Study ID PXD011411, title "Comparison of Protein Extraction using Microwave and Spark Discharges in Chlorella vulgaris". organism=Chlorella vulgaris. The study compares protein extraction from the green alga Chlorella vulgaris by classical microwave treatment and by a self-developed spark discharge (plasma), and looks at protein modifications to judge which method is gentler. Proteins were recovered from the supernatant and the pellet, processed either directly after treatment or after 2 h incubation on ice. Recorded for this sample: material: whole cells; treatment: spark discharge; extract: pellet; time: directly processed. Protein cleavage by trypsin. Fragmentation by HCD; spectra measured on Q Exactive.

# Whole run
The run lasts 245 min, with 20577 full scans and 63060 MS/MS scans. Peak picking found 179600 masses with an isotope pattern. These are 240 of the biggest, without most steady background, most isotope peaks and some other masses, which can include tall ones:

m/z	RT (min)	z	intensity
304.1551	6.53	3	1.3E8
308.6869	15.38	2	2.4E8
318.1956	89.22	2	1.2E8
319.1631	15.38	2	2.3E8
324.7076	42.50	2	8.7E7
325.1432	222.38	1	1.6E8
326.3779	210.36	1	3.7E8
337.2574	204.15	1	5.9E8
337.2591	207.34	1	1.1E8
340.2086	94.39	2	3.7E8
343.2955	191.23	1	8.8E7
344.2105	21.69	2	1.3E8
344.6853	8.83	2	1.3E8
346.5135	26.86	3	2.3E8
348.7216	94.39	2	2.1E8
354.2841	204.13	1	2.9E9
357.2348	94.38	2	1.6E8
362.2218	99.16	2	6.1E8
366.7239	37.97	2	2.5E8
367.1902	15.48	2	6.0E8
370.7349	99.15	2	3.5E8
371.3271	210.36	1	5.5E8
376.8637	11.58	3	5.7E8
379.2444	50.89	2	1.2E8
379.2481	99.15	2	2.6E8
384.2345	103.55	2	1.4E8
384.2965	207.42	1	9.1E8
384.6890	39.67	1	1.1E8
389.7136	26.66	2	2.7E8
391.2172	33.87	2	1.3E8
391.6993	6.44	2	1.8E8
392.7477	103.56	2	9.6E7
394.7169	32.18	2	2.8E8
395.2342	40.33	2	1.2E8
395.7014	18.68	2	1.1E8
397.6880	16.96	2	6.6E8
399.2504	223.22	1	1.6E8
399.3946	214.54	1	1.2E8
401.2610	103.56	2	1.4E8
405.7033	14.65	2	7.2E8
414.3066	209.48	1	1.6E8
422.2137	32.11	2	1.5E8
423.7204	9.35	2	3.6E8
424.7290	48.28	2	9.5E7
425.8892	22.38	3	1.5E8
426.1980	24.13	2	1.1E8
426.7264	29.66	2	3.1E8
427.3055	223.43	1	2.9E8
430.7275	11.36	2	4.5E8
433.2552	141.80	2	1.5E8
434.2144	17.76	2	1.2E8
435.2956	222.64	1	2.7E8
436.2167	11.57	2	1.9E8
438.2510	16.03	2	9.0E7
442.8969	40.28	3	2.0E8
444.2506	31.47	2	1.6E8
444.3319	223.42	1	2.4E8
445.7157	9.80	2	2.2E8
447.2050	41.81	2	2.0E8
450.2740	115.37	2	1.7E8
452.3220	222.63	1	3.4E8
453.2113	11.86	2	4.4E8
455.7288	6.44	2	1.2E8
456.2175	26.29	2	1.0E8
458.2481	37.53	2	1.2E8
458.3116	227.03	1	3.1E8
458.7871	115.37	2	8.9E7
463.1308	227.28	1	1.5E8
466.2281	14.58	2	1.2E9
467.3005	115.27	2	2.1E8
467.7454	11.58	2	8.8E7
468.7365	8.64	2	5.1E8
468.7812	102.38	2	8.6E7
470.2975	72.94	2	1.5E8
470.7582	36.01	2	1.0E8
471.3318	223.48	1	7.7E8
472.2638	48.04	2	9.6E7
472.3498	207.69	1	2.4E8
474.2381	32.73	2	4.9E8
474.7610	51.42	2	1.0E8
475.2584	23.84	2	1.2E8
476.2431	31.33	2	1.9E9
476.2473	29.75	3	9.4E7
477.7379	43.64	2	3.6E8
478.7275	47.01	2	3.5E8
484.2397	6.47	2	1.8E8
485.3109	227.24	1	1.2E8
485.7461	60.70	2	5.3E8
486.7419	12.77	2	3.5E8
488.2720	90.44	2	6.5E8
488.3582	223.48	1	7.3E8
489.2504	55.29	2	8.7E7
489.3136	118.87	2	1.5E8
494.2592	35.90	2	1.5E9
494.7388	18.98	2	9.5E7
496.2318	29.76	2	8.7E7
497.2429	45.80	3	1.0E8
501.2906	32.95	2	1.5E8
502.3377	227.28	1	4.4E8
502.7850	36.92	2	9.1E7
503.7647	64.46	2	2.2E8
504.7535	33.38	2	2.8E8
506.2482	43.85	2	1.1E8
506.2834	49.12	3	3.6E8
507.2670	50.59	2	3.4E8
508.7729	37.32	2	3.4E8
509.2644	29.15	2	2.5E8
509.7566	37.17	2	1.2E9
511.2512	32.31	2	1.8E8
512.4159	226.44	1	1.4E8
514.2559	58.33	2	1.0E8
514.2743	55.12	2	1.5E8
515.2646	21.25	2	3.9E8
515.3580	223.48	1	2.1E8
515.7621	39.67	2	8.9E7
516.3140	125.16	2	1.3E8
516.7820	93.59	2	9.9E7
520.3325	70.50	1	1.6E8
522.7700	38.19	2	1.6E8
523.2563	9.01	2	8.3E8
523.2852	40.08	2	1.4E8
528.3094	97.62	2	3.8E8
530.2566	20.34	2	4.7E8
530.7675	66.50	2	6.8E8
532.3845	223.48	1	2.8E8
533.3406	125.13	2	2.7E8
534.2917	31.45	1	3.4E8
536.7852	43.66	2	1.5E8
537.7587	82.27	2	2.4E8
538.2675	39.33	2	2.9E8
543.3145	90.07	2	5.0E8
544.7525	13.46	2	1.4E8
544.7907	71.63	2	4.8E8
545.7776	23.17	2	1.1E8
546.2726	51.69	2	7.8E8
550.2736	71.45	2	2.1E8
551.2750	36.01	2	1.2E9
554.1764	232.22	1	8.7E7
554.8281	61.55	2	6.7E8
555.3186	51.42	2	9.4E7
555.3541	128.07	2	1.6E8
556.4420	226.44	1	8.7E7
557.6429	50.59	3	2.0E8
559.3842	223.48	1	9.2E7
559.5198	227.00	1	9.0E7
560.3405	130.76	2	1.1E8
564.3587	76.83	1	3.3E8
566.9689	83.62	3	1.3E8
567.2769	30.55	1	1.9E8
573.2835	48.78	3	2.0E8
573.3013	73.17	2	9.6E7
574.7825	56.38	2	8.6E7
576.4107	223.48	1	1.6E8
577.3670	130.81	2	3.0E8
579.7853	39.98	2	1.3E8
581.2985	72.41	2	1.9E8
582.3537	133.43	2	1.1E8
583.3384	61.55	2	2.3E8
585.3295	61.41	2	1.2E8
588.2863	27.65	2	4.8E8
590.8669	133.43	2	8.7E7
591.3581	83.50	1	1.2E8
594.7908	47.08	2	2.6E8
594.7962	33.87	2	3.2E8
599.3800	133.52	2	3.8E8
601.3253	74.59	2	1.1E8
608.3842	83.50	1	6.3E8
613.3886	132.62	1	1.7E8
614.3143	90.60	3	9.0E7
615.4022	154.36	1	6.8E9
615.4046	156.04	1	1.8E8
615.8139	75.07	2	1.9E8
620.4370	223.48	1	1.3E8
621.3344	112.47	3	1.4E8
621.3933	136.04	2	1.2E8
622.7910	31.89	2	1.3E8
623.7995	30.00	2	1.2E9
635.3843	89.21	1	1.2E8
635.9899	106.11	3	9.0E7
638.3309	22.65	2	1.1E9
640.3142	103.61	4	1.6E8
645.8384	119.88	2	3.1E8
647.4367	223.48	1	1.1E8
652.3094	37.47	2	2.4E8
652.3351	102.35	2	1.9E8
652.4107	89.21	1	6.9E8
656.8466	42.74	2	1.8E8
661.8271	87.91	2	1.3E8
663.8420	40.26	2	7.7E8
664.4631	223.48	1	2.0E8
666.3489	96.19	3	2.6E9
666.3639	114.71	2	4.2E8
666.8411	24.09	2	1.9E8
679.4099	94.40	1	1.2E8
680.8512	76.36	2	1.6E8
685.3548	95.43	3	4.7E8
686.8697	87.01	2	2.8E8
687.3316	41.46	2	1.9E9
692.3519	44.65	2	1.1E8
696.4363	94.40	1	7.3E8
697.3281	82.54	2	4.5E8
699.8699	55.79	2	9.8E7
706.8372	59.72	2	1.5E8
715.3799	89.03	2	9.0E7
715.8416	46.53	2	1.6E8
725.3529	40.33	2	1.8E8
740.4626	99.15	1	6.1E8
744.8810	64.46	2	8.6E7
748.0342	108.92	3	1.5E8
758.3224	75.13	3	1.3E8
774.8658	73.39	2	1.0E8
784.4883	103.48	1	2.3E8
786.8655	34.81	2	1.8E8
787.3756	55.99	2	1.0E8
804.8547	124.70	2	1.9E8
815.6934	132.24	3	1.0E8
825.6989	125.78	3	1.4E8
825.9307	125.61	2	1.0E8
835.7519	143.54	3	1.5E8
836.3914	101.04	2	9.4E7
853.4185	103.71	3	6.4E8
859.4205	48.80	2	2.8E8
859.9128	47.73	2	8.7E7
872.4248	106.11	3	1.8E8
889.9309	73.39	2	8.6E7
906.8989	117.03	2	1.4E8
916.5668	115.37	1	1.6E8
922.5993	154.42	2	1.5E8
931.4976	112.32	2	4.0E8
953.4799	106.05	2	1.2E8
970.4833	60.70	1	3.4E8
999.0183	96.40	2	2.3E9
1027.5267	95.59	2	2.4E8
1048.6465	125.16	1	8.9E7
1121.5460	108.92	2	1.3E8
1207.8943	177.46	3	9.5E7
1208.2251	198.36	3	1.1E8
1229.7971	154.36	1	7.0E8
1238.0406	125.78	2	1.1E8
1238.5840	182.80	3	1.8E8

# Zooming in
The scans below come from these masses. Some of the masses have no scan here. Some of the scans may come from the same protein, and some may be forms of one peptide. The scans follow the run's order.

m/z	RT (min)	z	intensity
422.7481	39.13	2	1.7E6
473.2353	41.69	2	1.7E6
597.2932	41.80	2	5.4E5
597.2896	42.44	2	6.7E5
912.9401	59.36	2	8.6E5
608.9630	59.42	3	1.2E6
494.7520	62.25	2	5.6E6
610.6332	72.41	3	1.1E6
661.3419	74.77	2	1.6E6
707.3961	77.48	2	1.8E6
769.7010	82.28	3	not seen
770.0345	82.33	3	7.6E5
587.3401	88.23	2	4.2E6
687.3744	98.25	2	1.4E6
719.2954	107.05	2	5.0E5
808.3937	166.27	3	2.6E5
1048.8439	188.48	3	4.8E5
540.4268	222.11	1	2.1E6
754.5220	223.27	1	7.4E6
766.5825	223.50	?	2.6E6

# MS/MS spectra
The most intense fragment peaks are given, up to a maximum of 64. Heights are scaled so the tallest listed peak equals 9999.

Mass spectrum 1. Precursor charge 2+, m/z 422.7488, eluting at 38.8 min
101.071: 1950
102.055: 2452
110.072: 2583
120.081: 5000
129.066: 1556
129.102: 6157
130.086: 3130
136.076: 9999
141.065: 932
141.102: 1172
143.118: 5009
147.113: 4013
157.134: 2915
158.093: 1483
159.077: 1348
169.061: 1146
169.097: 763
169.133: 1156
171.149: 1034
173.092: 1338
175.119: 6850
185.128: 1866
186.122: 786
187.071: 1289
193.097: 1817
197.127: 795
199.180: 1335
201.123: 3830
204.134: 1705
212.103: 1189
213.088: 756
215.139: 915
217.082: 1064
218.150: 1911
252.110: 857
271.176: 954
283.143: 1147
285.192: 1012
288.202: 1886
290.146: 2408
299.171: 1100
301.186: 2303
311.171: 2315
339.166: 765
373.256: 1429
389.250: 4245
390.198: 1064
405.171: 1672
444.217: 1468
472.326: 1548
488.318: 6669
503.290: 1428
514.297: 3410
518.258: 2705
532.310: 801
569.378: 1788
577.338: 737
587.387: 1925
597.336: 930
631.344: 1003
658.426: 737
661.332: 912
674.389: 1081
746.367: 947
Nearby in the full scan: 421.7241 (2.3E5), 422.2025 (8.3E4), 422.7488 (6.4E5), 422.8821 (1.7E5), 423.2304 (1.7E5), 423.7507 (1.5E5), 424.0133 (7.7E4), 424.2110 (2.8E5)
Ion assignments:
175.119	y1+
288.202	y2+
389.250	y3+
488.318	y4+
587.387	y5+
658.426	y6+
187.071	b2+
158.093	y1-NH3+
271.176	y2-NH3+
569.378	y5-H2O+
285.192	y5-H2O++
169.061	b2-H2O+
339.166	b4-H2O+
102.055	a1+
159.077	a2+
Putative peptide: EGAVVTLR (prob. 0.99)
From: C2 domain-containing protein (D9Q98_007542, A0A9D4TLK6)

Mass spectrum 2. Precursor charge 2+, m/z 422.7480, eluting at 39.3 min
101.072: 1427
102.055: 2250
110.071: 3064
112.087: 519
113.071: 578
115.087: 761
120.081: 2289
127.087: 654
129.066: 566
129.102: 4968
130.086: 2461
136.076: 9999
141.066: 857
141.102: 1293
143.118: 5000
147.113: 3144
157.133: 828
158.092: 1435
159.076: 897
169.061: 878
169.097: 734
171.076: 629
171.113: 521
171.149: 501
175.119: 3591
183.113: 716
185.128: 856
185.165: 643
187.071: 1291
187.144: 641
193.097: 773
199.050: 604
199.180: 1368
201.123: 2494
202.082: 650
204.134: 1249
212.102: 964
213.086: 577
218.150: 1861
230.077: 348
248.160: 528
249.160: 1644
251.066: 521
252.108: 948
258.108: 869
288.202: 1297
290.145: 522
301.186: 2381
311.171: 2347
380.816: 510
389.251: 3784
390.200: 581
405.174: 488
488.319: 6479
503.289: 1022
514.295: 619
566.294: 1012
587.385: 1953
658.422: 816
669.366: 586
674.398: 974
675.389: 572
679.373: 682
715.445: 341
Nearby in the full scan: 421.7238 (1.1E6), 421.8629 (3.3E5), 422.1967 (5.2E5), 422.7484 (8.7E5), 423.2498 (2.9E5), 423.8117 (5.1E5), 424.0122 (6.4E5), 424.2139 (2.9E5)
The same precursor as scan 1. Recurring here: that scan's b2+, y1+, y2+, y3+, y4+, y5+ and y6+.
Ion assignments:
175.119	y1+
288.202	y2+
389.251	y3+
488.319	y4+
587.385	y5+
658.422	y6+
715.445	y7+
187.071	b2+
258.108	b3+
158.092	y1-NH3+
169.061	b2-H2O+
102.055	a1+
159.076	a2+
112.087	immonium R-NH3
Putative peptide: EGAVVTLR (prob. 0.99)
From: C2 domain-containing protein (D9Q98_007542, A0A9D4TLK6)

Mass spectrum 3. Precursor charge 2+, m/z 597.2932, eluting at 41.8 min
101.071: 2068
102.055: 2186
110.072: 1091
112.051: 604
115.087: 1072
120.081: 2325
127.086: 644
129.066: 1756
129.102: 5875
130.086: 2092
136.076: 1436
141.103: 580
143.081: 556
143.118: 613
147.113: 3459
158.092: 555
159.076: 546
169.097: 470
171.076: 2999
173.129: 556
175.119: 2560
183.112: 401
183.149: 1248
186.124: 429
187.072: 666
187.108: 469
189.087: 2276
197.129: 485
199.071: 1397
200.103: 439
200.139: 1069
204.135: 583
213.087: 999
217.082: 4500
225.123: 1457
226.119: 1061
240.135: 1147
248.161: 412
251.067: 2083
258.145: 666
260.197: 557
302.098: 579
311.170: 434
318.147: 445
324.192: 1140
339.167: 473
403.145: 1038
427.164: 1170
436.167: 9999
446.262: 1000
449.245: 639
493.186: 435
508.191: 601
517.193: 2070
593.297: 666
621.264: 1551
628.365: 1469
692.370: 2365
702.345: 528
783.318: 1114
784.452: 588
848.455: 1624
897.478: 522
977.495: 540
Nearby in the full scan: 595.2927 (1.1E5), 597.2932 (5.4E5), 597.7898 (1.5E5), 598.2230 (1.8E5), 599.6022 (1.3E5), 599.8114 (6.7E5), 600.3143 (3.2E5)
Ion assignments:
147.113	y1+
446.262	y4+
593.297	y5+
692.370	y6+
848.455	y8+
977.495	y9+
217.082	b2+
403.145	b4+
129.102	y1-H2O+
130.086	y1-NH3+
258.145	y2-H2O+
628.365	y6-CH4SO+
784.452	y8-CH4SO+
199.071	b2-H2O+
189.087	a2+
302.098	internal DEG
318.147	internal VM[Oxidation]A
102.055	immonium E
Putative peptide: TDEGVVM[Oxidation]AVEK (prob. 0.90)
From: Proteasome subunit alpha type (D9Q98_004606, A0A9D4TQ86)

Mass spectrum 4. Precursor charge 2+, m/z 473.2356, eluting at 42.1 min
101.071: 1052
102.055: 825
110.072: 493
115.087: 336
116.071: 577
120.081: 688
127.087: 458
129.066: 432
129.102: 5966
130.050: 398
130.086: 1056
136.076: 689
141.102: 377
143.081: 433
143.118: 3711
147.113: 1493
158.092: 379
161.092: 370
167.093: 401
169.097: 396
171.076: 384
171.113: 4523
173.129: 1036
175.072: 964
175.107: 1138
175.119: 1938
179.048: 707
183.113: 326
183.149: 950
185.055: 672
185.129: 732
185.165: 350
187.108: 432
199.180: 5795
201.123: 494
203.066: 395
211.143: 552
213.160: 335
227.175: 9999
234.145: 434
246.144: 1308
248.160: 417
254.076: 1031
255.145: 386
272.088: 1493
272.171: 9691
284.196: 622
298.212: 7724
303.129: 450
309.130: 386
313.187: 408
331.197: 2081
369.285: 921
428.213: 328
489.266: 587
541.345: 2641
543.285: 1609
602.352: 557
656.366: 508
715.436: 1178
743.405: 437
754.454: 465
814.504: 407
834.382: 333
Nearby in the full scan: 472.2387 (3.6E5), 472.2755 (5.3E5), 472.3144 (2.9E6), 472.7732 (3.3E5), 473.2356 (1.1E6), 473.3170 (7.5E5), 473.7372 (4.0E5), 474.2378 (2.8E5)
Ion assignments:
175.119	y1+
272.171	y2+
543.285	y5+
656.366	y6+
743.405	y7+
203.066	b2+
158.092	y1-NH3+
255.145	y2-NH3+
185.055	b2-H2O+
272.088	b3-H2O+
175.072	a2+
Putative peptide: DSSLGVDPR (prob. 0.85) / none of these (prob. 0.15)
From: Uncharacterized protein (D9Q98_007911, A0A9D4YTU5)
Further peaks fit a co-eluting peptide: KVIISAPSK [z=2] - y1+ 147.113, y2+ 234.145, y3+ 331.197, y5+ 489.266, y6+ 602.352, y7+ 715.436, y8+ 814.504

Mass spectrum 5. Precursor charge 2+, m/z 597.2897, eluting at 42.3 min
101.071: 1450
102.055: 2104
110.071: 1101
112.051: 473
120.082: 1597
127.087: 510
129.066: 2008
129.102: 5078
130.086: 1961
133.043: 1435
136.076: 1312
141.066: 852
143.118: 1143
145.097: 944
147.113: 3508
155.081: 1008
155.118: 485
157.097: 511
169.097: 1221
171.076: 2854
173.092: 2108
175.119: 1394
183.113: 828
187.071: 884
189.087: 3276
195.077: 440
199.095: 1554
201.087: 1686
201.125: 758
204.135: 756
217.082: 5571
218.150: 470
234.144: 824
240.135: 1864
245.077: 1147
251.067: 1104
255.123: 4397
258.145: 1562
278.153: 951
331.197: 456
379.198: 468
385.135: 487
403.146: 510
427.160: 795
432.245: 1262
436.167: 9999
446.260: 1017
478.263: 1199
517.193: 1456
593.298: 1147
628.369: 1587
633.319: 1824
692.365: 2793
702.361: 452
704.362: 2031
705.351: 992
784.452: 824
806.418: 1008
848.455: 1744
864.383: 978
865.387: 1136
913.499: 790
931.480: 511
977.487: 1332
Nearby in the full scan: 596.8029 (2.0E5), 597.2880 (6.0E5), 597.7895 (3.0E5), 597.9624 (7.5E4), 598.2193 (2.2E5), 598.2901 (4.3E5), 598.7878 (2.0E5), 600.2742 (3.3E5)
The same precursor as scan 3. Shared peaks include that scan's b2+, b4+, y1+, y4+, y5+, y6+ and y8+.
Ion assignments:
147.113	y1+
446.260	y4+
593.298	y5+
692.365	y6+
848.455	y8+
217.082	b2+
403.146	b4+
129.102	y1-H2O+
130.086	y1-NH3+
258.145	y2-H2O+
628.369	y6-CH4SO+
784.452	y8-CH4SO+
913.499	y9-CH4SO+
385.135	b4-H2O+
189.087	a2+
102.055	immonium E
Putative peptide: TDEGVVM[Oxidation]AVEK (prob. 0.99)
From: Proteasome subunit alpha type (D9Q98_004606, A0A9D4TQ86)

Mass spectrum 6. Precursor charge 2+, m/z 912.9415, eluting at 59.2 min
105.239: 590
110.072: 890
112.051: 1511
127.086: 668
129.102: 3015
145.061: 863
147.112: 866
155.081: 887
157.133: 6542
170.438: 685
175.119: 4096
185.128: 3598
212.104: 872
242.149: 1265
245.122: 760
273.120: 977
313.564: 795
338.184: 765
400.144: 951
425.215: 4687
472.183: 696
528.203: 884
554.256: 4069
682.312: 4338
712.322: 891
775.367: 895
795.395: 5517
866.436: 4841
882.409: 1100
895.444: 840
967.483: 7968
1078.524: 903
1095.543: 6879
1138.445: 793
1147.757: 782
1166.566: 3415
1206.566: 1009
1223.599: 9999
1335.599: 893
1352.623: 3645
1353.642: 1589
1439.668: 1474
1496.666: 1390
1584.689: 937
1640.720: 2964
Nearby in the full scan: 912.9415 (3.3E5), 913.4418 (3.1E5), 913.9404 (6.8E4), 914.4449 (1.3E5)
Ion assignments:
175.119	y1+
338.184	y2+
425.215	y3+
554.256	y4+
682.312	y5+
795.395	y6+
866.436	y7+
967.483	y8+
1095.543	y9+
1166.566	y10+
1223.599	y11+
1352.623	y12+
1439.668	y13+
185.128	b2+
242.149	b3+
1078.524	y9-NH3+
1206.566	y11-NH3+
1335.599	y12-NH3+
712.322	b9-H2O+
157.133	a2+
145.061	internal GS
Putative peptide: AIGSGSEGAQTALQESYR (prob. 0.99)
From: Proteasome subunit alpha type (D9Q98_004606, A0A9D4TQ86)

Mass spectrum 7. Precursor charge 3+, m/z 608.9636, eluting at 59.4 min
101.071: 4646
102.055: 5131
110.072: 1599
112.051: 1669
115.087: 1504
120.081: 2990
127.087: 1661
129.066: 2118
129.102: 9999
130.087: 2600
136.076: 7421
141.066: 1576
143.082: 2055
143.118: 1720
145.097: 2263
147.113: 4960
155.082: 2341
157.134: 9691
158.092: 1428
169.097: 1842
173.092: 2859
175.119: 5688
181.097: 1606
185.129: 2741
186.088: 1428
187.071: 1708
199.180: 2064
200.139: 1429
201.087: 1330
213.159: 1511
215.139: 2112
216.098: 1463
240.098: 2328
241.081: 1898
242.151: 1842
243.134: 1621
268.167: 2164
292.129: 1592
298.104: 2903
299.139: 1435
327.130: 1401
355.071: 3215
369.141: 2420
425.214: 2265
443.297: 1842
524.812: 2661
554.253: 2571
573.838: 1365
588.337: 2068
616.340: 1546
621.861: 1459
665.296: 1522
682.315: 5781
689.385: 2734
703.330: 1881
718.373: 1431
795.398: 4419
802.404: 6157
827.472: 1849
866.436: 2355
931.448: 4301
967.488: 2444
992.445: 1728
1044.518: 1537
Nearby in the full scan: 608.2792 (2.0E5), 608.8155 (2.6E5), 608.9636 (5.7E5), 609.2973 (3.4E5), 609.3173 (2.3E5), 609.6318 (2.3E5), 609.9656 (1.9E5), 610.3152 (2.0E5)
Same neutral mass as scan 6, in a different charge state and at about the same time. Shared peaks include that scan's b3+, y1+, y3+, y4+, y5+, y6+, y7+ and y8+.
Ion assignments:
175.119	y1+
425.214	y3+
554.253	y4+
682.315	y5+
795.398	y6+
866.436	y7+
967.488	y8+
185.129	b2+
242.151	b3+
158.092	y1-NH3+
157.134	a2+
101.071	immonium Q
102.055	immonium E
136.076	immonium Y
Putative peptide: AIGSGSEGAQTALQESYR (prob. 0.99)
From: Proteasome subunit alpha type (D9Q98_004606, A0A9D4TQ86)

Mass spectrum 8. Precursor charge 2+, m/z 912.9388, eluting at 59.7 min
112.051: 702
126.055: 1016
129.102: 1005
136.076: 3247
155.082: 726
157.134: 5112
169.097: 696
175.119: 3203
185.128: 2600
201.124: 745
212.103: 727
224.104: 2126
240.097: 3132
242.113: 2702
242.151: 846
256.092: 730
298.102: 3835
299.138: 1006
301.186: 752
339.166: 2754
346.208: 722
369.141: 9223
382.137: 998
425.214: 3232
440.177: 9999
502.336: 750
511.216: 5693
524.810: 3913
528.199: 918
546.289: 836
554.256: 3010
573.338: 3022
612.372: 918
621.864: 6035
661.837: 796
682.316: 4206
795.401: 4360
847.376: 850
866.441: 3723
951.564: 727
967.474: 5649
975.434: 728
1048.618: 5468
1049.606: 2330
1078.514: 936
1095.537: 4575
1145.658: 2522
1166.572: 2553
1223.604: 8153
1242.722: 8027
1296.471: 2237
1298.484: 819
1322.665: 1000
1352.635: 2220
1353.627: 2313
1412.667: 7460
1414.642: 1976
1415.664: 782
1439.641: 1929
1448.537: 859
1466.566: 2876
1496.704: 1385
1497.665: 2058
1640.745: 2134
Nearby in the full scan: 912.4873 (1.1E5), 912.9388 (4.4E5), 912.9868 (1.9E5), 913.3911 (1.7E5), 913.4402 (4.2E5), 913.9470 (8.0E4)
Same precursor as scan 6. The peaks in common include that scan's y5+, y6+, y7+, y8+, y9+, y10+, y11+ and y12+.
Ion assignments:
175.119	y1+
425.214	y3+
554.256	y4+
682.316	y5+
795.401	y6+
866.441	y7+
967.474	y8+
1095.537	y9+
1166.572	y10+
1223.604	y11+
1352.635	y12+
1496.704	y14+
1640.745	y16+
185.128	b2+
242.151	b3+
1078.514	y9-NH3+
157.134	a2+
136.076	immonium Y
1353.627	y12+ iso1
Putative peptide: AIGSGSEGAQTALQESYR (prob. 0.99)
From: Proteasome subunit alpha type (D9Q98_004606, A0A9D4TQ86)

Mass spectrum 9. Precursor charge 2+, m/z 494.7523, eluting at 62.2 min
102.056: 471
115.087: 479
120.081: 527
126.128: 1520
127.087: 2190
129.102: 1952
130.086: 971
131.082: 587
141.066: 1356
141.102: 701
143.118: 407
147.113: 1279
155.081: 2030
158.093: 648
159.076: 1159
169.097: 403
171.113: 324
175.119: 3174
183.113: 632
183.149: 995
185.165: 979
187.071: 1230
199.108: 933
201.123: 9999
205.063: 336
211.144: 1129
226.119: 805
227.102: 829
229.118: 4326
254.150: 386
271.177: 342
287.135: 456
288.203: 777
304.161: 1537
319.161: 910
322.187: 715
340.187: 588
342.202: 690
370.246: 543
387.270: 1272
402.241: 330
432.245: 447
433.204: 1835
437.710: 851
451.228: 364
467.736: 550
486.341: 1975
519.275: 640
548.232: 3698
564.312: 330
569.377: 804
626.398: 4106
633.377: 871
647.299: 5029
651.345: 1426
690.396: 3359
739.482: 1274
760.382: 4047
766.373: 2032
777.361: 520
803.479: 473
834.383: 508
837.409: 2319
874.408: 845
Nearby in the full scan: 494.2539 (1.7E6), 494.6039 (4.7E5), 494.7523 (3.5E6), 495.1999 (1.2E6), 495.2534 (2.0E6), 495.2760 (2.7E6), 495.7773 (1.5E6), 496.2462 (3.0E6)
Ion assignments:
175.119	y1+
304.161	y2+
433.204	y3+
548.232	y4+
647.299	y5+
760.382	y6+
229.118	b2+
342.202	b3+
158.093	y1-NH3+
287.135	y2-NH3+
201.123	a2+
102.056	immonium E
Putative peptide: DLLVDEER (prob. 0.99)
From: Glucose-6-phosphate isomerase (D9Q98_004329, A0A9D4YXB4)
Further peaks fit a co-eluting peptide: ADLGM[Oxidation]VVIR [z=2] - b2+ 187.071, y2+ 288.203, y3+ 387.270, y4+ 486.341, y5+ 633.377, y6+ 690.396, y7+ 803.479

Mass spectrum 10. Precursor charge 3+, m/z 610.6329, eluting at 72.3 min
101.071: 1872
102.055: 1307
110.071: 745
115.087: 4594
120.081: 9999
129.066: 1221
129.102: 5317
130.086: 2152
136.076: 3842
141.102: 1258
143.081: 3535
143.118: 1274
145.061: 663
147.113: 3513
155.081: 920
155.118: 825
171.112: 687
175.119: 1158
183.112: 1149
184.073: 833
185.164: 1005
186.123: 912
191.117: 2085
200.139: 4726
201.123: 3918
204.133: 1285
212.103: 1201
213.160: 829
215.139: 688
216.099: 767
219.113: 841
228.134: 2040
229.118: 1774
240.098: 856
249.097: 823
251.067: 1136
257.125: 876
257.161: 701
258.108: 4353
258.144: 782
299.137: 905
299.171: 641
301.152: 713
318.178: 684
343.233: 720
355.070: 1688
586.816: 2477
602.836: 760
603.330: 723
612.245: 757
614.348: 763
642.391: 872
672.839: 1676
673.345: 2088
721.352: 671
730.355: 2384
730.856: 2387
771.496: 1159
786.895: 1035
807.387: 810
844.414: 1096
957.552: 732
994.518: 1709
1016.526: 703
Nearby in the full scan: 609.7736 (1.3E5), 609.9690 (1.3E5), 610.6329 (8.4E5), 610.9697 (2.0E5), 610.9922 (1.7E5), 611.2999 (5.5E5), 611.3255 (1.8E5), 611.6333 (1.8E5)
Ion assignments:
147.113	y1+
1016.526	y8+
586.816	y10++
672.839	y12++
730.355	y13++
786.895	y14++
844.414	y15++
143.081	b2+
258.108	b3+
129.102	y1-H2O+
130.086	y1-NH3+
257.161	y2-H2O+
258.144	y2-NH3+
721.352	y13-H2O++
240.098	b3-H2O+
115.087	a2+
101.071	immonium Q
102.055	immonium E
673.345	y12++ iso1
730.856	y13++ iso1
Putative peptide: AADLDGN[Deamidated]GVIDRDELQK (prob. 0.90)
From: Uncharacterized protein (D9Q98_004367, A0A9D4TPI3)

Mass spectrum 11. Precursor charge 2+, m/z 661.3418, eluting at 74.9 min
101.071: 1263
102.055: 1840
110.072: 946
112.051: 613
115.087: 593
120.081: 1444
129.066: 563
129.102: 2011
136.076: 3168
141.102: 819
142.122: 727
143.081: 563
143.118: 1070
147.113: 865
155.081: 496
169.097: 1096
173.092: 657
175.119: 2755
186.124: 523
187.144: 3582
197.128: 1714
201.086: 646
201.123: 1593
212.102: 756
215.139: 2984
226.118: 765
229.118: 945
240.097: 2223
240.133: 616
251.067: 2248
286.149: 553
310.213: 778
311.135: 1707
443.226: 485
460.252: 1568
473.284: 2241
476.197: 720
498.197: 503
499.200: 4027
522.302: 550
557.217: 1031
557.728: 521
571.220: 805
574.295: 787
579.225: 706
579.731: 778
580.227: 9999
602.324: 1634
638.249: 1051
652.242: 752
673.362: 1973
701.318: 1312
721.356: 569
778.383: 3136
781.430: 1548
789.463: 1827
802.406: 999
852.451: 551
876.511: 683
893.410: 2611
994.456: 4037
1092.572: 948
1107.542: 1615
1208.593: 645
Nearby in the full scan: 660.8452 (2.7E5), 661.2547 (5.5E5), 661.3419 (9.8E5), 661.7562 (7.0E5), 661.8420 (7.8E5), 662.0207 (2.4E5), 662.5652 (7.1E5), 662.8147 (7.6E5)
Ion assignments:
175.119	y1+
460.252	y4+
574.295	y5+
721.356	y6+
778.383	y7+
893.410	y8+
994.456	y9+
1107.542	y10+
1208.593	y11+
215.139	b2+
443.226	y4-NH3+
197.128	b2-H2O+
310.213	b3-H2O+
187.144	a2+
120.081	immonium F
Putative peptide: ITITDGFNPSTR (prob. 0.99)
From: Glucose-6-phosphate isomerase (D9Q98_004329, A0A9D4YXB4)

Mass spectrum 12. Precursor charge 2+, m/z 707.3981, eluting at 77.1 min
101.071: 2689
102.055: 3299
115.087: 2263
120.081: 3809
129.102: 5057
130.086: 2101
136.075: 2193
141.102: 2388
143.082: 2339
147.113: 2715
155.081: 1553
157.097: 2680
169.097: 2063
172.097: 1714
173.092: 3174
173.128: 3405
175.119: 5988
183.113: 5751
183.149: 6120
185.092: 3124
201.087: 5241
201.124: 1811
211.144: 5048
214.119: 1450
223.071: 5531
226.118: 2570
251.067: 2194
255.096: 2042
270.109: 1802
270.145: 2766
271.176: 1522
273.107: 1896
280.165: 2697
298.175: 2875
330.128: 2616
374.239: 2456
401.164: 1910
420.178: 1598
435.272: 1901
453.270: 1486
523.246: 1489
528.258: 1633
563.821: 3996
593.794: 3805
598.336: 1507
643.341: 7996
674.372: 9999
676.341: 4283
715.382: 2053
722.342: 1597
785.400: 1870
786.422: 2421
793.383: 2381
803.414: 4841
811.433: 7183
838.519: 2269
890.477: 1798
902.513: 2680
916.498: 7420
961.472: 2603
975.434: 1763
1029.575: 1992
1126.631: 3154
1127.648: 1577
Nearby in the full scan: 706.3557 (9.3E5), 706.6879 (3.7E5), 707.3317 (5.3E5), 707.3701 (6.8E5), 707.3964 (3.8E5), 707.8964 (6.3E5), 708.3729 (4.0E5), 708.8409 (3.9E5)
Ion assignments:
147.113	y1+
674.372	y6+
803.414	y7+
916.498	y8+
1029.575	y9+
1126.631	y10+
563.821	y10++
201.124	b2+
129.102	y1-H2O+
130.086	y1-NH3+
785.400	y7-H2O+
598.336	y11-H2O++
183.113	b2-H2O+
270.145	b3-H2O+
173.128	a2+
280.165	internal SPL-H2O
298.175	internal SPL
453.270	internal PLLE
102.055	immonium E
Putative peptide: VTSPLLEPTSIEK (prob. 0.99)
From: Proteasome subunit alpha type (D9Q98_004606, A0A9D4TQ86)
Further peaks fit a co-eluting peptide: AEEAPPAAGEAGAALPAPGDGGIK [z=3] - b2+ 201.087, b3+ 330.128, y4+ 374.239, b4+ 401.164, y7+ 643.341, y9+ 811.433

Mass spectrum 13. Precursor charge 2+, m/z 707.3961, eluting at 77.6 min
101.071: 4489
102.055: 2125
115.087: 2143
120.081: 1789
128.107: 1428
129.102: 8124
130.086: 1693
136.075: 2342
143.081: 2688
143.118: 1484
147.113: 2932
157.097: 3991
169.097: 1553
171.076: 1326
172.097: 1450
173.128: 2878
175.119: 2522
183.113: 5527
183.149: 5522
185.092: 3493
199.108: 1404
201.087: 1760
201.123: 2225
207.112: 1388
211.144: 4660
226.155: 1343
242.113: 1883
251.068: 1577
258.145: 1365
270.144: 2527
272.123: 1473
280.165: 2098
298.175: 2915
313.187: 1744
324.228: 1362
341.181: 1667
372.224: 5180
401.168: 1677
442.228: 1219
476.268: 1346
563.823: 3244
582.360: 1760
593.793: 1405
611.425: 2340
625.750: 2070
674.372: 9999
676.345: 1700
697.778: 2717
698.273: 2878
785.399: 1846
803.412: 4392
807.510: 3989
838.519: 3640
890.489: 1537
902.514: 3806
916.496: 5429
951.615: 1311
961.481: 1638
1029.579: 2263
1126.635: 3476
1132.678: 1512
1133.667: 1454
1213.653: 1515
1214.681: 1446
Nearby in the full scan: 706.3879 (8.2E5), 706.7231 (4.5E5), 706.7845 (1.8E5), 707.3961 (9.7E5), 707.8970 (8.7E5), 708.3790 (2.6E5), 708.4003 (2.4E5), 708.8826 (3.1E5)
The same precursor as scan 12. Shared peaks include that scan's b2+, y1+, y6+, y7+, y8+, y9+, y10+ and y10++.
Ion assignments:
147.113	y1+
476.268	y4+
674.372	y6+
803.412	y7+
916.496	y8+
1029.579	y9+
1126.635	y10+
563.823	y10++
1213.653	y11+
201.123	b2+
129.102	y1-H2O+
130.086	y1-NH3+
258.145	y2-H2O+
785.399	y7-H2O+
183.113	b2-H2O+
270.144	b3-H2O+
173.128	a2+
280.165	internal SPL-H2O
298.175	internal SPL
324.228	internal PLL
102.055	immonium E
Putative peptide: VTSPLLEPTSIEK (prob. 0.99)
From: Proteasome subunit alpha type (D9Q98_004606, A0A9D4TQ86)

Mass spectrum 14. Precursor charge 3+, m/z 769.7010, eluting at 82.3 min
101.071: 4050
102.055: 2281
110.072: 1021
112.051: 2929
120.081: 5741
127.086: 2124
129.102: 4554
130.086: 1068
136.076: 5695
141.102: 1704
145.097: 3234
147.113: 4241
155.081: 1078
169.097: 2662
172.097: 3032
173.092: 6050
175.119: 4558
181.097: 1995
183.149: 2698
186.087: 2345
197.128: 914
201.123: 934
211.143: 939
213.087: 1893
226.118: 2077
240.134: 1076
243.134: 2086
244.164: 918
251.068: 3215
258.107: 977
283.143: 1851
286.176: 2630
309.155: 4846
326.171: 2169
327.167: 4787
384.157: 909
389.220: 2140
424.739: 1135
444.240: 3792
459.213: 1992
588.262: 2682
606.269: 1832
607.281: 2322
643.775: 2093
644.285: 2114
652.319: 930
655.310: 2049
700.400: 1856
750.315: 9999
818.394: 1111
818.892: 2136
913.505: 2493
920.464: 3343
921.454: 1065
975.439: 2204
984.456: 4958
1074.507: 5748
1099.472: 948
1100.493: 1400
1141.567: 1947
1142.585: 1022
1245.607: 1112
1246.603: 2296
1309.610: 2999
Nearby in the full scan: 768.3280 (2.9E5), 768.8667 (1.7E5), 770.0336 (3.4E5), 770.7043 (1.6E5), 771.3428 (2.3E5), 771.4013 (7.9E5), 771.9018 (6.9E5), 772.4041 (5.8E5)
Ion assignments:
175.119	y1+
459.213	y3+
984.456	y8+
1099.472	y9+
1309.610	y11+
655.310	y11++
818.394	y14++
173.092	b2+
286.176	b3+
155.081	b2-H2O+
145.097	a2+
101.071	immonium Q
102.055	immonium E
110.072	immonium H
818.892	y14++ iso1
Putative peptide: TALEEQPTQPIDPLEADHM[Oxidation]R (prob. 0.90)
From: Uncharacterized protein (D9Q98_004430, A0A9D4TPP3)

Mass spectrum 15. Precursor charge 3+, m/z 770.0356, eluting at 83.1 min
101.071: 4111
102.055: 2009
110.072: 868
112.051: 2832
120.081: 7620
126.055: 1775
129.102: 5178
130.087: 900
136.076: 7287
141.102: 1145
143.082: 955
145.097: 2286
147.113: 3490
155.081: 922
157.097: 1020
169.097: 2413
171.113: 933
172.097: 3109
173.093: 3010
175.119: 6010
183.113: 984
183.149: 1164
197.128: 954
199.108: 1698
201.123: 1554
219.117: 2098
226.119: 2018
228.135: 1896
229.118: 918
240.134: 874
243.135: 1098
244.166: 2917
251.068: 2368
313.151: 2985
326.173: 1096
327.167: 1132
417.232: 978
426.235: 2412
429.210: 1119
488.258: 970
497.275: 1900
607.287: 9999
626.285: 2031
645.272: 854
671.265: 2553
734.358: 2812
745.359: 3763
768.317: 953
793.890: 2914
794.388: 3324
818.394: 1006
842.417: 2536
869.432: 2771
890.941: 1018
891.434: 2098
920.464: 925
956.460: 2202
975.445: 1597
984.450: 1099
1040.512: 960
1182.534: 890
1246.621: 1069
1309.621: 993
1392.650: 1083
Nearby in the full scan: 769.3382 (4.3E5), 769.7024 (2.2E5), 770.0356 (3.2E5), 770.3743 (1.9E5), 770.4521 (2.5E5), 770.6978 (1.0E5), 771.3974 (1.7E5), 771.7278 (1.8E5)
Ion assignments:
175.119	y1+
645.272	y5+
984.450	y8+
1309.621	y11+
818.394	y14++
173.093	b2+
920.464	y8-CH4SO+
155.081	b2-H2O+
145.097	a2+
101.071	immonium Q
102.055	immonium E
110.072	immonium H
Putative peptide: TALEEQPTQPIDPLEADHM[Oxidation]R with an M+1 precursor (prob. 0.50) / TALEEQPTQPIDPLEADH[Oxidation]MR with an M+1 precursor (prob. 0.10) / none of these (prob. 0.40)
From: Uncharacterized protein (D9Q98_004430, A0A9D4TPP3), if the peptide is right

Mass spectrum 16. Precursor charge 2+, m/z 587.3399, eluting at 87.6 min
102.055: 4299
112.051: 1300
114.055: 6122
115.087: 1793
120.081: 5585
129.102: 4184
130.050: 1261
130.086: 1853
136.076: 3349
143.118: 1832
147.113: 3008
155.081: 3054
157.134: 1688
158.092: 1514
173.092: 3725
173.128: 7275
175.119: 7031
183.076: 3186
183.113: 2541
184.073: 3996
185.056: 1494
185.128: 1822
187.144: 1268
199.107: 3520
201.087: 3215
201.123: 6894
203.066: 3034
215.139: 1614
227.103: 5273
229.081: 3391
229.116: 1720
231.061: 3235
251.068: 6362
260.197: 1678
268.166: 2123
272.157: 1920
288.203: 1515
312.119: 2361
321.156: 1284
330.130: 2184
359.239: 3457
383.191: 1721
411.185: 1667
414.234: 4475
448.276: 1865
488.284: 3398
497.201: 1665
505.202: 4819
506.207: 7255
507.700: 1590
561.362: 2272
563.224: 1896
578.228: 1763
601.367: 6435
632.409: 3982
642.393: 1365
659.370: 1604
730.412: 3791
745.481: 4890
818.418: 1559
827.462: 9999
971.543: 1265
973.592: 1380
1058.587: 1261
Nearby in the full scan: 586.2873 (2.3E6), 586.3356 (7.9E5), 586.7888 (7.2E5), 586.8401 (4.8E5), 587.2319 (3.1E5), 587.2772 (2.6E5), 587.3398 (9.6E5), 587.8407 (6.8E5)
Ion assignments:
147.113	y1+
260.197	y2+
448.276	y4+
561.362	y5+
745.481	y7+
973.592	y9+
201.087	b2+
330.130	b3+
129.102	y1-H2O+
130.086	y1-NH3+
183.076	b2-H2O+
312.119	b3-H2O+
411.185	b4-H2O+
102.055	a1+
173.092	a2+
Putative peptide: EAEVLALSTLK (prob. 0.99)
From: Proteasome subunit alpha type (D9Q98_004606, A0A9D4TQ86)

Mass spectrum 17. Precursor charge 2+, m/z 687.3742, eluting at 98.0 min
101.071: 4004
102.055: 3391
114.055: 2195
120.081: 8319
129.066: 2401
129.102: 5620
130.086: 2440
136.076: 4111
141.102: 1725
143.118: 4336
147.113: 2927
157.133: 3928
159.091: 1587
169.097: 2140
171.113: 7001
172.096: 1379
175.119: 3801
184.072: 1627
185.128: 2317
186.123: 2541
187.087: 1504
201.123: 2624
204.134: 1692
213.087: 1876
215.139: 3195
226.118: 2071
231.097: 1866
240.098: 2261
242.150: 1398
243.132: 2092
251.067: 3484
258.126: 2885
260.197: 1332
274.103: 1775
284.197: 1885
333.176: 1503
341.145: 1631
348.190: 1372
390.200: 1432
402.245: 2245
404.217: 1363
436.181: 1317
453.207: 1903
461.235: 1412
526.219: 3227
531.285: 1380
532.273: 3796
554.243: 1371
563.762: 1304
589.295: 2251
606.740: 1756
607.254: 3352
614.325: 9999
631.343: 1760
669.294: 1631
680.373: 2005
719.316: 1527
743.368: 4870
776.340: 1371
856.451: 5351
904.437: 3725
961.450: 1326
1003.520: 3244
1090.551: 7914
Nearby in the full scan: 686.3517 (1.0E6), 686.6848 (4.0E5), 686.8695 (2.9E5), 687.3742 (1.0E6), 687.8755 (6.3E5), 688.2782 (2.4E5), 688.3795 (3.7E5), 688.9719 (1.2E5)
Ion assignments:
175.119	y1+
402.245	y3+
614.325	y5+
743.368	y6+
856.451	y7+
1003.520	y8+
1090.551	y9+
171.113	b2+
284.197	b3+
143.118	a2+
341.145	internal PDQ
348.190	internal ISF
390.200	internal FLE
101.071	immonium Q
102.055	immonium E
120.081	immonium F
Putative peptide: VAISFLEPDQVR (prob. 0.99)
From: C2 domain-containing protein (D9Q98_007542, A0A9D4TLK6)

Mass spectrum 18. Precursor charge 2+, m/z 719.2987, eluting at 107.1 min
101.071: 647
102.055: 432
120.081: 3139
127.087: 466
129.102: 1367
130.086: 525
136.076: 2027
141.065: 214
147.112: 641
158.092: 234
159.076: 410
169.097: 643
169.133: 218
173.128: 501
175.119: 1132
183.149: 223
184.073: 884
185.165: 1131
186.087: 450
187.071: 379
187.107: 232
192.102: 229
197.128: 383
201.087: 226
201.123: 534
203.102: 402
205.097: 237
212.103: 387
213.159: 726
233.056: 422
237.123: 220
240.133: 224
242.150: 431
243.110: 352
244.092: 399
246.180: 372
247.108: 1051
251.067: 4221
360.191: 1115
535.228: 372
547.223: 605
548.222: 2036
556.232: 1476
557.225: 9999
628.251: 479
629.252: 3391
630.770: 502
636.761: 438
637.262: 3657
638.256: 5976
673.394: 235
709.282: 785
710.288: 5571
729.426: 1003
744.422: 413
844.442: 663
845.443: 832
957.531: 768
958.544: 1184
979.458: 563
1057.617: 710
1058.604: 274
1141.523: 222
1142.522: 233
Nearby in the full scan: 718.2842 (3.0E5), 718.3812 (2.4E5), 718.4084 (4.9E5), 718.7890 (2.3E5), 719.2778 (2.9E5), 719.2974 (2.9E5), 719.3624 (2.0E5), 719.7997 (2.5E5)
Ion assignments: no assignments
Putative peptide: no confident match

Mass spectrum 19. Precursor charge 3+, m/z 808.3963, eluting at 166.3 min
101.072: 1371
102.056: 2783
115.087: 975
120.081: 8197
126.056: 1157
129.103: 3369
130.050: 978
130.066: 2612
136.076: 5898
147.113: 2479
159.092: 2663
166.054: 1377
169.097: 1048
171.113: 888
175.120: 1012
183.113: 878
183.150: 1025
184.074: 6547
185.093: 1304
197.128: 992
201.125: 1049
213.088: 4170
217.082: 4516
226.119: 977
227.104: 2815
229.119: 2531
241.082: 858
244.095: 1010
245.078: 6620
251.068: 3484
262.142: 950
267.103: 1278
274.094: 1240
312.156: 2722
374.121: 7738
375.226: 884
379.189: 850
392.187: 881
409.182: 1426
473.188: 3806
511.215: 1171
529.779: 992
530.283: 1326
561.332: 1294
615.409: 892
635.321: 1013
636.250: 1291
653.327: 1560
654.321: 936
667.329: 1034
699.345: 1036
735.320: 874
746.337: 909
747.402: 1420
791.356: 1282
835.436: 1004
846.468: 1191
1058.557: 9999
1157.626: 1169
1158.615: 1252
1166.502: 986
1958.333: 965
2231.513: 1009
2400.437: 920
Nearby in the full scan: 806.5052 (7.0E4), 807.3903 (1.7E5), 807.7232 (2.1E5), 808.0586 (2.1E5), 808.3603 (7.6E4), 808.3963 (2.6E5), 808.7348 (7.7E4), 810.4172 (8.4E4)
Ion assignments:
147.113	y1+
262.142	y2+
375.226	y3+
561.332	y5+
747.402	y6+
846.468	y7+
1058.557	y9+
529.779	y9++
1157.626	y10+
245.078	b2+
374.121	b3+
473.188	b4+
636.250	b5+
735.320	b6+
129.103	y1-H2O+
217.082	a2+
185.093	internal PD-CO
197.128	internal VP
201.125	internal EV-CO
213.088	internal PD
229.119	internal EV
244.095	internal EN
312.156	internal VPD
102.056	immonium E
136.076	immonium Y
159.092	immonium W
530.283	y9++ iso1
Putative peptide: DEEVYVEGENVVPDVWSVLDK with an M+3 precursor (prob. 0.85) / none of these (prob. 0.15)
From: Glucose-6-phosphate isomerase (D9Q98_004329, A0A9D4YXB4)

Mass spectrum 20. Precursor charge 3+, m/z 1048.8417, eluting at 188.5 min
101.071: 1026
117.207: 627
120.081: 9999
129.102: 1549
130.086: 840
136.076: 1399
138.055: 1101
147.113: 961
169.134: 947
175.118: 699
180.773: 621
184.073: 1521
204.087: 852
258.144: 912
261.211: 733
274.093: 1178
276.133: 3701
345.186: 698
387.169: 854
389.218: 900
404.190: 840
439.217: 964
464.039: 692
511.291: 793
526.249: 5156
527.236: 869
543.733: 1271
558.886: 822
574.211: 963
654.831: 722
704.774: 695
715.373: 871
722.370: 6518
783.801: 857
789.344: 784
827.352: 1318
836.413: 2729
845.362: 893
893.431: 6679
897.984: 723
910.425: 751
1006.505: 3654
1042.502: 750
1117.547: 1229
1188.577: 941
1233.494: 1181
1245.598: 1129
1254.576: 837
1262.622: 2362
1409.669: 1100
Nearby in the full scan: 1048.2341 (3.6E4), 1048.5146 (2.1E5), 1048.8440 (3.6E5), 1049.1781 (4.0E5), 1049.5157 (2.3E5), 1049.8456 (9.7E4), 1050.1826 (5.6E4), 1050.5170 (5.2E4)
Ion assignments:
147.113	y1+
439.217	y3+
526.249	y4+
722.370	y6+
836.413	y7+
893.431	y8+
1006.505	y9+
1262.622	y11+
574.211	b7+
845.362	b10+
129.102	y1-H2O+
130.086	y1-NH3+
258.144	y2-H2O+
1117.547	y10-NH3+
1245.598	y11-NH3+
827.352	b10-H2O+
1042.502	precursor-H2O+++
276.133	internal FQ
389.218	internal LFQ
404.190	internal FQQ
101.071	immonium Q
120.081	immonium F
136.076	immonium Y
Putative peptide: AADSGGDGTISATELFQLFQQLGNPVSYEK with an M+1 precursor (prob. 0.80) / AADSGGDGTISATELFQ[Deamidated]LFQQLGNPVSYEK (prob. 0.05)
From: Uncharacterized protein (D9Q98_004367, A0A9D4TPI3)

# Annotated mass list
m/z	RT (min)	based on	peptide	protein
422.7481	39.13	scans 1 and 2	EGAVVTLR	C2 domain-containing protein (A0A9D4TLK6)
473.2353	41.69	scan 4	DSSLGVDPR	Uncharacterized protein (A0A9D4YTU5)
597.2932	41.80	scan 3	TDEGVVM[Oxidation]AVEK	Proteasome subunit alpha type (A0A9D4TQ86)
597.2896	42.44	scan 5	TDEGVVM[Oxidation]AVEK	Proteasome subunit alpha type (A0A9D4TQ86)
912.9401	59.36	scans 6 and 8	AIGSGSEGAQTALQESYR	Proteasome subunit alpha type (A0A9D4TQ86)
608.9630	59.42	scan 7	AIGSGSEGAQTALQESYR	Proteasome subunit alpha type (A0A9D4TQ86)
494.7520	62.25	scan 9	DLLVDEER	Glucose-6-phosphate isomerase (A0A9D4YXB4)
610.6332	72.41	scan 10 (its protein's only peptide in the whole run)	AADLDGN[Deamidated]GVIDRDELQK	Uncharacterized protein (A0A9D4TPI3) (rests on one peptide)
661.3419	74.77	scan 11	ITITDGFNPSTR	Glucose-6-phosphate isomerase (A0A9D4YXB4)
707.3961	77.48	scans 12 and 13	VTSPLLEPTSIEK	Proteasome subunit alpha type (A0A9D4TQ86)
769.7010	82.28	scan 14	TALEEQPTQPIDPLEADHM[Oxidation]R	Uncharacterized protein (A0A9D4TPP3)
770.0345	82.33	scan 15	TALEEQPTQPIDPLEADHM[Oxidation]R with an M+1 precursor (uncertain)	Uncharacterized protein (A0A9D4TPP3), if the peptide is right
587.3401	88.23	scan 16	EAEVLALSTLK	Proteasome subunit alpha type (A0A9D4TQ86)
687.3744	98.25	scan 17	VAISFLEPDQVR	C2 domain-containing protein (A0A9D4TLK6)
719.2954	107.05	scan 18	no label	-
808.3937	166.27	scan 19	DEEVYVEGENVVPDVWSVLDK with an M+3 precursor	Glucose-6-phosphate isomerase (A0A9D4YXB4)
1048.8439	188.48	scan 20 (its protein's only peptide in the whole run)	AADSGGDGTISATELFQLFQQLGNPVSYEK with an M+1 precursor (uncertain)	Uncharacterized protein (A0A9D4TPI3) (rests on one peptide)
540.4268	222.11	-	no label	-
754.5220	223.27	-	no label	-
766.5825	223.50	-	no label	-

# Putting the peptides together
- Scans 1, 2 and 17: 2 peptides of C2 domain-containing protein (D9Q98_007542, A0A9D4TLK6). These scans cover residues 132-143 and 203-210 of its 212 residues.
- Scans 3, 5, 6, 7, 8, 12, 13 and 16: 4 peptides of Proteasome subunit alpha type (D9Q98_004606, A0A9D4TQ86). These scans cover residues 42-52, 54-66, 170-187 and 194-204 of its 240 residues.
- Scans 9, 11 and 19: 3 peptides of Glucose-6-phosphate isomerase (D9Q98_004329, A0A9D4YXB4). These scans cover residues 95-102, 170-190 and 601-612 of its 648 residues.
- Scans 10 and 20: 2 peptides of Uncharacterized protein (D9Q98_004367, A0A9D4TPI3). These scans cover residues 93-109 and 174-203 of its 421 residues.